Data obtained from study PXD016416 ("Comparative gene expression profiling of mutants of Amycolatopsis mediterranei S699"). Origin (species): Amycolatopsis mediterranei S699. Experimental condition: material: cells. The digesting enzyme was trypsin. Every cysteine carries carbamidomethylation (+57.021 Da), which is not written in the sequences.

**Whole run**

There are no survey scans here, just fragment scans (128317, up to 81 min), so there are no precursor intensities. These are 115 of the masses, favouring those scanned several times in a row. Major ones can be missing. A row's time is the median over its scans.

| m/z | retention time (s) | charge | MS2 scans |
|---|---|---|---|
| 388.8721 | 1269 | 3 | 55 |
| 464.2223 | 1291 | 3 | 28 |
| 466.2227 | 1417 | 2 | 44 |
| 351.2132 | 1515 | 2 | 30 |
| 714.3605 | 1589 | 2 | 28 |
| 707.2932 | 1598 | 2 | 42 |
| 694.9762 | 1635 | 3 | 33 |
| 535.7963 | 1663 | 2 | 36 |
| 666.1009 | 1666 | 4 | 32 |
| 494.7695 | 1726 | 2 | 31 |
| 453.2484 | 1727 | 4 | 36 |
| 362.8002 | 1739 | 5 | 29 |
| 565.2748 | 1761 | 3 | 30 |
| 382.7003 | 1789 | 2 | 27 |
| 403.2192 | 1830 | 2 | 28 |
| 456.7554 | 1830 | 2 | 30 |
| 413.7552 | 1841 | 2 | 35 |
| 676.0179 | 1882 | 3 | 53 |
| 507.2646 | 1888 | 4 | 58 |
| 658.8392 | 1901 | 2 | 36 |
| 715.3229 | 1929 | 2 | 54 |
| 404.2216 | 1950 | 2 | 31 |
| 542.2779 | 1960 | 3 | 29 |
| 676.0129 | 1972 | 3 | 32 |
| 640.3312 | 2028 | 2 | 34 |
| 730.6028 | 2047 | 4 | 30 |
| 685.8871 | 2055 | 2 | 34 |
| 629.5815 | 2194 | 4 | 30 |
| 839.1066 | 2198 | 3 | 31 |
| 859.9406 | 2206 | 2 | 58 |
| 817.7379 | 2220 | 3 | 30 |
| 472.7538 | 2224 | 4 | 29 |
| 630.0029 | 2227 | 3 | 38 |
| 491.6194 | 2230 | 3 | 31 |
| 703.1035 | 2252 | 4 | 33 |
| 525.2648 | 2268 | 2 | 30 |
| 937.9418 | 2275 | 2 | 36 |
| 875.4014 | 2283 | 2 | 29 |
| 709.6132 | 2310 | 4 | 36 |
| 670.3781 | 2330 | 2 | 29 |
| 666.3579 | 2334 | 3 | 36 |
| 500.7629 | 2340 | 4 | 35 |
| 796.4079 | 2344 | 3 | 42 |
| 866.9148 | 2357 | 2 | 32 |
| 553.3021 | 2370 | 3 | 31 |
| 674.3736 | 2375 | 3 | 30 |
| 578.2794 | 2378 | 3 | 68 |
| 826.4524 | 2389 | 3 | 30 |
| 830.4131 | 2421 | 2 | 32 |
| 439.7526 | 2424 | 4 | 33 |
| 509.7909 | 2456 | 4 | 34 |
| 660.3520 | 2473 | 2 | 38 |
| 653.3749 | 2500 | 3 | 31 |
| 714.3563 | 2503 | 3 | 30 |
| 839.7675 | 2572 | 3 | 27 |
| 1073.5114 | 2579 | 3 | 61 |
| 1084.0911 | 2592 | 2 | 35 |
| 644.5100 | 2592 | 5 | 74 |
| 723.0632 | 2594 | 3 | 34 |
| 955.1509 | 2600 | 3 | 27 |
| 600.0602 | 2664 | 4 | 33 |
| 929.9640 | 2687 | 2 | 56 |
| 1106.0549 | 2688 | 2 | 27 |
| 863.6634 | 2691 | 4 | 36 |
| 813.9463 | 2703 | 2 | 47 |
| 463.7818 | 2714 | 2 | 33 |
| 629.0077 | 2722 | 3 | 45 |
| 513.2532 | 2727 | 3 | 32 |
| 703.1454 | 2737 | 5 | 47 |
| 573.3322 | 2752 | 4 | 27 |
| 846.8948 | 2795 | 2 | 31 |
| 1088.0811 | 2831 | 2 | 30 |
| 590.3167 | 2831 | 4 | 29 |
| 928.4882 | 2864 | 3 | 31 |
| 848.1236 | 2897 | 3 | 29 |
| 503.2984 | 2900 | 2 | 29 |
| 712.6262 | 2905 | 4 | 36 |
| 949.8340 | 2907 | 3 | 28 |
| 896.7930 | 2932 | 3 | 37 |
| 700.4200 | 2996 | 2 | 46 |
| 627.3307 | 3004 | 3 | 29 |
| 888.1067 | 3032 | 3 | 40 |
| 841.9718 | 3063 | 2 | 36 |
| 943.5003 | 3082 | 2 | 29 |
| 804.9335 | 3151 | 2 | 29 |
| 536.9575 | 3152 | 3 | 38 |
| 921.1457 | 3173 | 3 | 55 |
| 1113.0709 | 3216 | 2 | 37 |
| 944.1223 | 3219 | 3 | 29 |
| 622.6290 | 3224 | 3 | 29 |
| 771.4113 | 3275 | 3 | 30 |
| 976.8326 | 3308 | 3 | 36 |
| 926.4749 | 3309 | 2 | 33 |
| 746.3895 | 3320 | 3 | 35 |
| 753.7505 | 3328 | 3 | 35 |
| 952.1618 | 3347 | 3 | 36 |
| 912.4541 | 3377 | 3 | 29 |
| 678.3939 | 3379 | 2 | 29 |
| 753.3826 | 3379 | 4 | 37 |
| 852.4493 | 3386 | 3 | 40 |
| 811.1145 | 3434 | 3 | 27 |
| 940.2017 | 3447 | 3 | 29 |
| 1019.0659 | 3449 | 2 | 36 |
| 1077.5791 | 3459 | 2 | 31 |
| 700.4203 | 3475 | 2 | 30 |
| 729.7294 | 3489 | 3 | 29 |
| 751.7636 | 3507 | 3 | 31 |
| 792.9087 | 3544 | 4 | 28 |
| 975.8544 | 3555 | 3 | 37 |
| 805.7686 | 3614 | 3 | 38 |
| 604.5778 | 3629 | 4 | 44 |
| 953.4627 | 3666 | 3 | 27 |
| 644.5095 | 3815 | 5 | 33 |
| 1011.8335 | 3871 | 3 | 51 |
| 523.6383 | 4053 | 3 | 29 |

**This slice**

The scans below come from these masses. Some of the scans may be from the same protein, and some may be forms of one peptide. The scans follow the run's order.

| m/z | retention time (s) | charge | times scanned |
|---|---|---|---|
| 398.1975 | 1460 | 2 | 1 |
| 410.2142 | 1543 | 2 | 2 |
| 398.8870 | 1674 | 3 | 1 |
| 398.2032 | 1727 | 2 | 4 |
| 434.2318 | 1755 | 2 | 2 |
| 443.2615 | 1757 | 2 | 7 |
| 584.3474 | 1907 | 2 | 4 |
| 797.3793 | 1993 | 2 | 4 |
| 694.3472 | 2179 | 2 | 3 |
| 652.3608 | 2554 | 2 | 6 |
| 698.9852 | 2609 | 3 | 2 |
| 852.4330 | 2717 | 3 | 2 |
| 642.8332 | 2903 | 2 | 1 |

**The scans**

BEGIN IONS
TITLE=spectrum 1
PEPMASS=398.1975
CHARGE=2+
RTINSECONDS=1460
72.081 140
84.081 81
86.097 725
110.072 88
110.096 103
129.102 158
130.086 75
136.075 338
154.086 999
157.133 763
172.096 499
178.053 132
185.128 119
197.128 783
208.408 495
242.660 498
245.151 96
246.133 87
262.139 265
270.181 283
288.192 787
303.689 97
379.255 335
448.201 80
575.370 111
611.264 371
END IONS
Putative peptide: ALYADDK [0.98]
From: Amidohydrolase-related domain-containing protein (RAM_41475, A0A9R0P5U6)
Fragment assignments: K-NH3 immonium at 84.081; L/I immonium at 86.097; y1-H2O at 129.102; y1-NH3 at 130.086; Y immonium at 136.075; a2 at 157.133; b2 at 185.128; y2 at 262.139; y4 at 448.201; y5 at 611.264

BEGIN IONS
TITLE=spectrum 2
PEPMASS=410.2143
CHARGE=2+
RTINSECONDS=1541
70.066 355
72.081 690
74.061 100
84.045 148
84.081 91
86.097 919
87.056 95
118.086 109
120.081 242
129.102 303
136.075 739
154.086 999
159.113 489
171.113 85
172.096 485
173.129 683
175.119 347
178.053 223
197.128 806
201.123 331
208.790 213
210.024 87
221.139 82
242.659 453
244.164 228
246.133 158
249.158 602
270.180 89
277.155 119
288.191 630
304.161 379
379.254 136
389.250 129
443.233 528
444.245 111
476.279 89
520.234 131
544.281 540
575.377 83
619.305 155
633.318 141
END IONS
Putative peptide: SLVTDER [0.90]
From: Amidohydrolase-related domain-containing protein (RAM_41475, A0A9R0P5U6)
Fragment assignments: V immonium at 72.081; T immonium at 74.061; E-H2O immonium at 84.045; L/I immonium at 86.097; a2 at 173.129; y1 at 175.119; b2 at 201.123; y2 at 304.161; y4 at 520.234; y5 at 619.305

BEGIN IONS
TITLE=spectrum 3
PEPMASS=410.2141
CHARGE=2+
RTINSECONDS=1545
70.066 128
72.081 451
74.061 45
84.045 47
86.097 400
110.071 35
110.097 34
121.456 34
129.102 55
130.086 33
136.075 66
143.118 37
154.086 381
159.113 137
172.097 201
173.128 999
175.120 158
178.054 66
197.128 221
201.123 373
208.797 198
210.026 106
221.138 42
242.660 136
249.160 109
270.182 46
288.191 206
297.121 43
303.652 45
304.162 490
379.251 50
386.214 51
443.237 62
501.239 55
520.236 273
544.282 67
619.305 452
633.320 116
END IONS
The same precursor as scan 2 and at about the same time. Shared peaks include that scan's b2, y1, y2, y4 and y5.
Putative peptide: SLVTDER [0.95]
From: Amidohydrolase-related domain-containing protein (RAM_41475, A0A9R0P5U6)
Fragment assignments: V immonium at 72.081; T immonium at 74.061; E-H2O immonium at 84.045; L/I immonium at 86.097; a2 at 173.128; y1 at 175.120; b2 at 201.123; y2 at 304.162; y4 at 520.236; y5 at 619.305

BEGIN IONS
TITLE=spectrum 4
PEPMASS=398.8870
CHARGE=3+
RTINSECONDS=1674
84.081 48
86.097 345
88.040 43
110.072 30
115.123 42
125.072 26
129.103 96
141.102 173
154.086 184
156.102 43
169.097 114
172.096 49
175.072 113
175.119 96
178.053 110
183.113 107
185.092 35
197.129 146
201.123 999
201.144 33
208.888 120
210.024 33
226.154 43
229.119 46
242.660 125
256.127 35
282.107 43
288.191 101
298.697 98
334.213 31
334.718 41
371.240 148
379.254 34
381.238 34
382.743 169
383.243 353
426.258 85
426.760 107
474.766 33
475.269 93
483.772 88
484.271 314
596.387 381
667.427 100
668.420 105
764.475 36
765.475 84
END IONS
Putative peptide: DLDSPAPKPVR [0.99]
From: Amidohydrolase-related domain-containing protein (RAM_41475, A0A9R0P5U6)
Fragment assignments: K-NH3 immonium at 84.081; L/I immonium at 86.097; a1 at 88.040; internal PA-CO at 141.102; internal PA at 169.097; y1 at 175.119; internal SP at 185.092; internal PV at 197.129; a2 at 201.123; internal PK at 226.154; b2 at 229.119; internal SPA at 256.127; y5++ at 298.697; y6++ at 334.213; y3 at 371.240; y7++ at 382.743; y8++ at 426.258; y9-H2O++ at 474.766; y9++ at 483.772; y5 at 596.387; y6 at 667.427; y7 at 764.475

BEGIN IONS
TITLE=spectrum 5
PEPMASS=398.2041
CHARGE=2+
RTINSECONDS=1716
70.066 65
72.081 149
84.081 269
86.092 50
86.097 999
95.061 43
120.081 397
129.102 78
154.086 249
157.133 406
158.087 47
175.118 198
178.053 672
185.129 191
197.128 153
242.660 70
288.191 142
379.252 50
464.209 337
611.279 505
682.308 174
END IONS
Putative peptide: LAFSSDR [0.99]
From: Amidohydrolase-related domain-containing protein (RAM_41475, A0A9R0P5U6)
Fragment assignments: L/I immonium at 86.097; F immonium at 120.081; a2 at 157.133; y1 at 175.118; b2 at 185.129; y4 at 464.209; y5 at 611.279; y6 at 682.308

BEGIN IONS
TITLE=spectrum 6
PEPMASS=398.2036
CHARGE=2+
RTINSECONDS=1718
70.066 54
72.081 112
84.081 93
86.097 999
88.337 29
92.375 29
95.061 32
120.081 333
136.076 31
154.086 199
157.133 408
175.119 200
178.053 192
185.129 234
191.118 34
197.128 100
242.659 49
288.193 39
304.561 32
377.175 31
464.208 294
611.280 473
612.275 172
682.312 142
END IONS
The same precursor as scan 5 and at about the same time. The peaks in common include scan 5's b2, y1, y4, y5 and y6.
Putative peptide: LAFSSDR [0.99]
From: Amidohydrolase-related domain-containing protein (RAM_41475, A0A9R0P5U6)
Fragment assignments: L/I immonium at 86.097; F immonium at 120.081; a2 at 157.133; y1 at 175.119; b2 at 185.129; y3 at 377.175; y4 at 464.208; y5 at 611.280; y6 at 682.312

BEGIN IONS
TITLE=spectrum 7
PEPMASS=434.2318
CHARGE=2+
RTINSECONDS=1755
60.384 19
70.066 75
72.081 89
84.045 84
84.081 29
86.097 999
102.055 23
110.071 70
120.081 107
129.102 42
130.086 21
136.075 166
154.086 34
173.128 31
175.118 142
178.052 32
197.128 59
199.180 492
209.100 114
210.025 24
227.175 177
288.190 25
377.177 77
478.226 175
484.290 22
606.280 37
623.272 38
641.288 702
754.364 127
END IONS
Putative peptide: LLYTSDR [0.99]
From: Amidohydrolase-related domain-containing protein (RAM_41475, A0A9R0P5U6)
Fragment assignments: L/I immonium at 86.097; Y immonium at 136.075; y1 at 175.118; a2 at 199.180; b2 at 227.175; y3 at 377.177; y4 at 478.226; y5-H2O at 623.272; y5 at 641.288; y6 at 754.364

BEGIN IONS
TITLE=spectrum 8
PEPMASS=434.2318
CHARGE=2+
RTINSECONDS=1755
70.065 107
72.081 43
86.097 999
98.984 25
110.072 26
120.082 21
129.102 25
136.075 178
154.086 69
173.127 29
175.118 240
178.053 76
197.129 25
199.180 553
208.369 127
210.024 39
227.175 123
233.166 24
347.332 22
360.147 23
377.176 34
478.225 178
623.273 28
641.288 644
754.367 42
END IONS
Same precursor as scan 7 and at about the same time. The peaks in common include that scan's b2, y1, y3, y4, y5 and y6.
Putative peptide: LLYTSDR [0.99]
From: Amidohydrolase-related domain-containing protein (RAM_41475, A0A9R0P5U6)
Fragment assignments: L/I immonium at 86.097; Y immonium at 136.075; y1 at 175.118; a2 at 199.180; b2 at 227.175; y3-NH3 at 360.147; y3 at 377.176; y4 at 478.225; y5-H2O at 623.273; y5 at 641.288; y6 at 754.367

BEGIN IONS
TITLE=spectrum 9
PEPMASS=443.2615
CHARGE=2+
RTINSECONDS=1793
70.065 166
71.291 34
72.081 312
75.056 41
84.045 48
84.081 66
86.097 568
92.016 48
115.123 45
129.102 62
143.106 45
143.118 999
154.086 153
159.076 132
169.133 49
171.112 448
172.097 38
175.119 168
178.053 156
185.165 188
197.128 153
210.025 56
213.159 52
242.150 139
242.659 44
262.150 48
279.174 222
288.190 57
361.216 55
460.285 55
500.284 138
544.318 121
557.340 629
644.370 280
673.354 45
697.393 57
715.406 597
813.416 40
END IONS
Putative peptide: GIASPVVSR [0.99]
From: Amidohydrolase-related domain-containing protein (RAM_41475, A0A9R0P5U6)
Fragment assignments: P immonium at 70.065; V immonium at 72.081; L/I immonium at 86.097; a2 at 143.118; internal AS at 159.076; internal PV-CO at 169.133; b2 at 171.112; y1 at 175.119; internal PV at 197.128; b3 at 242.150; y2 at 262.150; y5++ at 279.174; y3 at 361.216; y4 at 460.285; y5 at 557.340; y6 at 644.370; y7-H2O at 697.393; y7 at 715.406

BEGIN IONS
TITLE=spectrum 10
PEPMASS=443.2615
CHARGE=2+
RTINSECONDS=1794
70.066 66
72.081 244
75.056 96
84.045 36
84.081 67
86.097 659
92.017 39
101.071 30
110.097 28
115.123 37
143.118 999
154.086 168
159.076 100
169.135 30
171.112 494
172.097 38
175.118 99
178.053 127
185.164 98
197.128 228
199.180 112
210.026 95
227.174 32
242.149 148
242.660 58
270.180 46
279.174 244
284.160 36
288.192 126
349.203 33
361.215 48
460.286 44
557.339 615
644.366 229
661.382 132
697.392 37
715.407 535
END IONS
The same precursor as scan 9 and at about the same time. Shared peaks include that scan's b3, y1, y3, y4, y5, y5++, y6 and y7.
Putative peptide: GIASPVVSR [0.99]
From: Amidohydrolase-related domain-containing protein (RAM_41475, A0A9R0P5U6)
Fragment assignments: P immonium at 70.066; V immonium at 72.081; L/I immonium at 86.097; a2 at 143.118; internal AS at 159.076; internal PV-CO at 169.135; b2 at 171.112; y1 at 175.118; internal PV at 197.128; b3 at 242.149; y5++ at 279.174; internal SPV at 284.160; y7-H2O++ at 349.203; y3 at 361.215; y4 at 460.286; y5 at 557.339; y6 at 644.366; y7-H2O at 697.392; y7 at 715.407

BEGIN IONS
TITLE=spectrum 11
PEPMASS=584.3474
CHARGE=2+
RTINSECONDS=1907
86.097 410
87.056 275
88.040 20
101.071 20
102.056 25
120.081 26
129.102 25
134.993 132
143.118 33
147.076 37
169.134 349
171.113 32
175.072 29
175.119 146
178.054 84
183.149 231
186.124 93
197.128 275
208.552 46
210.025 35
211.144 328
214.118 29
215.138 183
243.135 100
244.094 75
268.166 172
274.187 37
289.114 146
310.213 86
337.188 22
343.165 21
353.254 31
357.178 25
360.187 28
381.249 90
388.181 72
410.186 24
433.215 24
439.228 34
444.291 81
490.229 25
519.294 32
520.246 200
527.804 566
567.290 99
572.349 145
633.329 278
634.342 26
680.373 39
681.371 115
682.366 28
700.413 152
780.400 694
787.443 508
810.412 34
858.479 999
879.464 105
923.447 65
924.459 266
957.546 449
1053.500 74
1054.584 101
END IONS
Putative peptide: LPVASQQAVVR [0.99]
From: Amidohydrolase-related domain-containing protein (RAM_41475, A0A9R0P5U6)
Fragment assignments: L/I immonium at 86.097; Q immonium at 101.071; internal VA-CO at 143.118; internal PV-CO at 169.134; internal VA at 171.113; y1 at 175.119; a2 at 183.149; internal PV at 197.128; b2 at 211.144; internal PVA at 268.166; y2 at 274.187; b3 at 310.213; a4 at 353.254; b4 at 381.249; y4 at 444.291; y10-NH3++ at 519.294; y10++ at 527.804; y5 at 572.349; y6 at 700.413; y7 at 787.443; y8 at 858.479; y9 at 957.546
Probably co-isolated: SSNVFLSNGSR (2+), giving b2 at 175.072; b3 at 289.114; b4 at 388.181; y4 at 433.215; y5 at 520.246; y6 at 633.329; y7 at 780.400; y8 at 879.464

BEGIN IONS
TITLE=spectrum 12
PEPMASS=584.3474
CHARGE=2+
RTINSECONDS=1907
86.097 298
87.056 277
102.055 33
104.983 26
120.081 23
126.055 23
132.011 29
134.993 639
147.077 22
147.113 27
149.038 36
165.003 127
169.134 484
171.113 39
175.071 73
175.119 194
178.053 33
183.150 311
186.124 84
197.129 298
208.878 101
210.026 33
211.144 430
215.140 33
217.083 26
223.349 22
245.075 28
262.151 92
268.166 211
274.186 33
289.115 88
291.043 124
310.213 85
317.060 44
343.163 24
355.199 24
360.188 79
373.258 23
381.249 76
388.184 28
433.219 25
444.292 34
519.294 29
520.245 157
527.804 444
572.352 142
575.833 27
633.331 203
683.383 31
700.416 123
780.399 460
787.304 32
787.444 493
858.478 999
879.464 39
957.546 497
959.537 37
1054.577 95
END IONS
The same precursor as scan 11 and at about the same time. Recurring here: scan 11's y2, y4, y5, y6, y7, y8, y9 and y10++.
Putative peptide: LPVASQQAVVR [0.99]
From: Amidohydrolase-related domain-containing protein (RAM_41475, A0A9R0P5U6)
Fragment assignments: L/I immonium at 86.097; internal PV-CO at 169.134; internal VA at 171.113; y1 at 175.119; a2 at 183.150; internal PV at 197.129; b2 at 211.144; internal PVA at 268.166; y2 at 274.186; b3 at 310.213; internal PVAS at 355.199; y3 at 373.258; b4 at 381.249; y4 at 444.292; y10-NH3++ at 519.294; y10++ at 527.804; y5 at 572.352; precursor-NH3++ at 575.833; y6-NH3 at 683.383; y6 at 700.416; y7 at 787.444; y8 at 858.478; y9 at 957.546
Probably co-isolated: SSNVFLSNGSR (2+), giving b2 at 175.071; y2 at 262.151; b3 at 289.115; b4 at 388.184; y5 at 520.245; y6 at 633.331; y7 at 780.399; y8 at 879.464

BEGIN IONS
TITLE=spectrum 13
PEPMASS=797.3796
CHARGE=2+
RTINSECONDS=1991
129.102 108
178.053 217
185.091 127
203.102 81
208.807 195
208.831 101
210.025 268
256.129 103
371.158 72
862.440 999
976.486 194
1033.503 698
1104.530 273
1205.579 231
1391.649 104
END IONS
Putative peptide: TTADTAGNPENAYLR [0.90]
From: Amidohydrolase-related domain-containing protein (RAM_41475, A0A9R0P5U6)
Fragment assignments: b2-H2O at 185.091; b2 at 203.102; b3-H2O at 256.129; b4-H2O at 371.158; y7 at 862.440; y8 at 976.486; y9 at 1033.503; y10 at 1104.530; y11 at 1205.579; y13 at 1391.649

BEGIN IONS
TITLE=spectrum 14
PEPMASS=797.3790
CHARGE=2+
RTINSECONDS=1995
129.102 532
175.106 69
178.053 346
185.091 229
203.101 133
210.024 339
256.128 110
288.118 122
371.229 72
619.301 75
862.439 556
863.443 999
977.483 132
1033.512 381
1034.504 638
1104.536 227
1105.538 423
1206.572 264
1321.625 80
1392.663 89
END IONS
Same precursor as scan 13 and at about the same time. Shared peaks include scan 13's b2, y7, y9 and y10.
Putative peptide: TTADTAGNPENAYLR [0.90]
From: Amidohydrolase-related domain-containing protein (RAM_41475, A0A9R0P5U6)
Fragment assignments: a2 at 175.106; b2-H2O at 185.091; b2 at 203.101; b3-H2O at 256.128; internal TAD at 288.118; y7 at 862.439; y9 at 1033.512; y10 at 1104.536

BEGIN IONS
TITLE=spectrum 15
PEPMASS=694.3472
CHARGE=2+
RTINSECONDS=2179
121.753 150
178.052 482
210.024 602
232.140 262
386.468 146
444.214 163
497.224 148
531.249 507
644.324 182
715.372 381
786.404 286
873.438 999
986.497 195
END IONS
Putative peptide: EGTNLSAALSPDGR [0.99]
From: Amidohydrolase-related domain-containing protein (RAM_41475, A0A9R0P5U6)
Fragment assignments: y2 at 232.140; y4 at 444.214; y5 at 531.249; y6 at 644.324; y7 at 715.372; y8 at 786.404; y9 at 873.438

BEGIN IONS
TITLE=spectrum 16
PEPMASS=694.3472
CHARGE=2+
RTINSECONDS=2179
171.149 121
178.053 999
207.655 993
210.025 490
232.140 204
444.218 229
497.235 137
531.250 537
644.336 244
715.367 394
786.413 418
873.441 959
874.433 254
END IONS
Same precursor as scan 15 and at about the same time. Recurring here: scan 15's y2, y4, y5, y6, y7, y8 and y9.
Putative peptide: EGTNLSAALSPDGR [0.99]
From: Amidohydrolase-related domain-containing protein (RAM_41475, A0A9R0P5U6)
Fragment assignments: y2 at 232.140; y4 at 444.218; b5-H2O at 497.235; y5 at 531.250; y6 at 644.336; y7 at 715.367; y8 at 786.413; y9 at 873.441

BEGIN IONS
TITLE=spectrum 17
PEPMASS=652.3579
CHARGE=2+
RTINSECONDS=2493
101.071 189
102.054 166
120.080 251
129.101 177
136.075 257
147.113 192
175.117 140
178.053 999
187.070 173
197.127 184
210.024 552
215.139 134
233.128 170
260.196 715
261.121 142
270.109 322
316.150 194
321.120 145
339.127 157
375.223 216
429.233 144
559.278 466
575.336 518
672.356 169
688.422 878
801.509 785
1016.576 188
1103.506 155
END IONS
Putative peptide: EGTSQILTVDLK [0.99]
From: Amidohydrolase-related domain-containing protein (RAM_41475, A0A9R0P5U6)
Fragment assignments: Q immonium at 101.071; a1 at 102.054; y1-H2O at 129.101; y1 at 147.113; b2 at 187.070; internal LT-H2O at 197.127; internal LT at 215.139; y2 at 260.196; b3-H2O at 270.109; internal TVD at 316.150; y3 at 375.223; internal LTVD at 429.233; y5 at 575.336; y6 at 688.422; y7 at 801.509

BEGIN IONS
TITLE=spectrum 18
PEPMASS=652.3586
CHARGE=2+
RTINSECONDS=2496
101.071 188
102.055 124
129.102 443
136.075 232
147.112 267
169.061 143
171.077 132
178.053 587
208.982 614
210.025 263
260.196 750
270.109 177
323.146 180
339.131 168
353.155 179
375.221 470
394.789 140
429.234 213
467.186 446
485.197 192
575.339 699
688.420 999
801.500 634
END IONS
The same precursor as scan 17 and at about the same time. Recurring here: that scan's y1, y2, y3, y5, y6 and y7.
Putative peptide: EGTSQILTVDLK [0.99]
From: Amidohydrolase-related domain-containing protein (RAM_41475, A0A9R0P5U6)
Fragment assignments: Q immonium at 101.071; a1 at 102.055; y1-H2O at 129.102; y1 at 147.112; b2-H2O at 169.061; y2 at 260.196; b3-H2O at 270.109; y3 at 375.221; internal LTVD at 429.234; b5-H2O at 485.197; y5 at 575.339; y6 at 688.420; y7 at 801.500

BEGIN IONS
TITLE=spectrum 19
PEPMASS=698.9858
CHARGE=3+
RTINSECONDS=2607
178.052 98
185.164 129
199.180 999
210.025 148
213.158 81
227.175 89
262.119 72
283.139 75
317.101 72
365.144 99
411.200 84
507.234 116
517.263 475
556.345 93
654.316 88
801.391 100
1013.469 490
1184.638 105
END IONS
Putative peptide: LIGDGYFNSDPDFHPDGTK [0.90]
From: Amidohydrolase-related domain-containing protein (RAM_41475, A0A9R0P5U6)
Fragment assignments: a2 at 199.180; b2 at 227.175; internal FN at 262.119; y9++ at 507.234; y5 at 517.263; y6 at 654.316; y7 at 801.391; y9 at 1013.469

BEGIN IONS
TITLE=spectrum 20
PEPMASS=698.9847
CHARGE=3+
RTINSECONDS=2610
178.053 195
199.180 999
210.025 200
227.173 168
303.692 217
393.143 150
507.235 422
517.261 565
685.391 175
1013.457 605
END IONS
The same precursor as scan 19 and at about the same time. The peaks in common include that scan's b2, y5, y9 and y9++.
Putative peptide: LIGDGYFNSDPDFHPDGTK [0.60]
From: Amidohydrolase-related domain-containing protein (RAM_41475, A0A9R0P5U6), if the peptide is right
Fragment assignments: a2 at 199.180; b2 at 227.173; internal GDGY at 393.143; y9++ at 507.235; y5 at 517.261; y9 at 1013.457

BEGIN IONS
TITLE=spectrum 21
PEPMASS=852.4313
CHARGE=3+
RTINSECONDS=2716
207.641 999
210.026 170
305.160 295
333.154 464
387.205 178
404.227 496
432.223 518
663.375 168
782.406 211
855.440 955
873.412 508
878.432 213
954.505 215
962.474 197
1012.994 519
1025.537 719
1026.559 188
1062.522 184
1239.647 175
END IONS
Putative peptide: AGGFVVTGTDSPLDNVAVSTHQNLR [0.90]
From: Amidohydrolase-related domain-containing protein (RAM_41475, A0A9R0P5U6)
Fragment assignments: a4 at 305.160; b4 at 333.154; a5 at 404.227; b5 at 432.223; y14++ at 782.406; y7 at 855.440; y8 at 954.505; y18++ at 962.474; y19++ at 1012.994; y9 at 1025.537; y20++ at 1062.522

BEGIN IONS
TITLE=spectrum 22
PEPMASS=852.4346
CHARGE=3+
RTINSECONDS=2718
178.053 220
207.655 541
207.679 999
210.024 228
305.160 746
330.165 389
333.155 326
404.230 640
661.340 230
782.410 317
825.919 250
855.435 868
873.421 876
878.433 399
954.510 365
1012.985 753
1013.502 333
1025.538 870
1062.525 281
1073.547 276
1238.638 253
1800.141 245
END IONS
The same precursor as scan 21 and at about the same time. The peaks in common include that scan's b4, y7, y8, y9, y14++, y19++ and y20++.
Putative peptide: AGGFVVTGTDSPLDNVAVSTHQNLR [0.90]
From: Amidohydrolase-related domain-containing protein (RAM_41475, A0A9R0P5U6)
Fragment assignments: a4 at 305.160; b4 at 333.155; y14++ at 782.410; y15++ at 825.919; y7 at 855.435; y8 at 954.510; y19++ at 1012.985; b21++ at 1013.502; y9 at 1025.538; y20++ at 1062.525; y11 at 1238.638

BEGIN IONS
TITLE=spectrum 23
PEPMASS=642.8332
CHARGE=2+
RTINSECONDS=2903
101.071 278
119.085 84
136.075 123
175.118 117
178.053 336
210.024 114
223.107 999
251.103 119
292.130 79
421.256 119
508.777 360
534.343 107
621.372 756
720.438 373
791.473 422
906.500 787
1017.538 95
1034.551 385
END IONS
Putative peptide: SYQDAVSLFVR [0.99]
From: Amidohydrolase-related domain-containing protein (RAM_41475, A0A9R0P5U6)
Fragment assignments: Q immonium at 101.071; Y immonium at 136.075; y1 at 175.118; a2 at 223.107; b2 at 251.103; internal YQ at 292.130; y3 at 421.256; y9-H2O++ at 508.777; y4 at 534.343; y5 at 621.372; y6 at 720.438; y7 at 791.473; y8 at 906.500; y9-NH3 at 1017.538; y9 at 1034.551

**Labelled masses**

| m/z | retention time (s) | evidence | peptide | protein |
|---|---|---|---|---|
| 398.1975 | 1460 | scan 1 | ALYADDK | Amidohydrolase-related domain-containing protein (A0A9R0P5U6) |
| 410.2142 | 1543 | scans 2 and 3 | SLVTDER | Amidohydrolase-related domain-containing protein (A0A9R0P5U6) |
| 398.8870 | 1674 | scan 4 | DLDSPAPKPVR | Amidohydrolase-related domain-containing protein (A0A9R0P5U6) |
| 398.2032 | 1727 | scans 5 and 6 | LAFSSDR | Amidohydrolase-related domain-containing protein (A0A9R0P5U6) |
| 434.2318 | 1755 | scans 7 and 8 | LLYTSDR | Amidohydrolase-related domain-containing protein (A0A9R0P5U6) |
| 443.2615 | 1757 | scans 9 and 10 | GIASPVVSR | Amidohydrolase-related domain-containing protein (A0A9R0P5U6) |
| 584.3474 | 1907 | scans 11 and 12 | LPVASQQAVVR | Amidohydrolase-related domain-containing protein (A0A9R0P5U6) |
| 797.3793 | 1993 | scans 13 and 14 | TTADTAGNPENAYLR | Amidohydrolase-related domain-containing protein (A0A9R0P5U6) |
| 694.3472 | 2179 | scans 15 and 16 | EGTNLSAALSPDGR | Amidohydrolase-related domain-containing protein (A0A9R0P5U6) |
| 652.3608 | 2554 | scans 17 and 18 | EGTSQILTVDLK | Amidohydrolase-related domain-containing protein (A0A9R0P5U6) |
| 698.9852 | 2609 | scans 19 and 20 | LIGDGYFNSDPDFHPDGTK | Amidohydrolase-related domain-containing protein (A0A9R0P5U6) |
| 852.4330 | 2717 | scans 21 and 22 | AGGFVVTGTDSPLDNVAVSTHQNLR | Amidohydrolase-related domain-containing protein (A0A9R0P5U6) |
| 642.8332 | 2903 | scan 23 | SYQDAVSLFVR | Amidohydrolase-related domain-containing protein (A0A9R0P5U6) |

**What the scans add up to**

- Scans 1, 2, 3, 4, 5, 6, 7, 8, 9, 10, 11, 12, 13, 14, 15, 16, 17, 18, 19, 21, 22 and 23: 13 peptides of Amidohydrolase-related domain-containing protein (RAM_41475, A0A9R0P5U6). These scans cover residues 37-50, 136-142, 298-317, 343-368, 461-472, 738-748, 794-804, 818-831, 846-860 and 876-900 of its 1015 residues. Scan 20 may belong here too.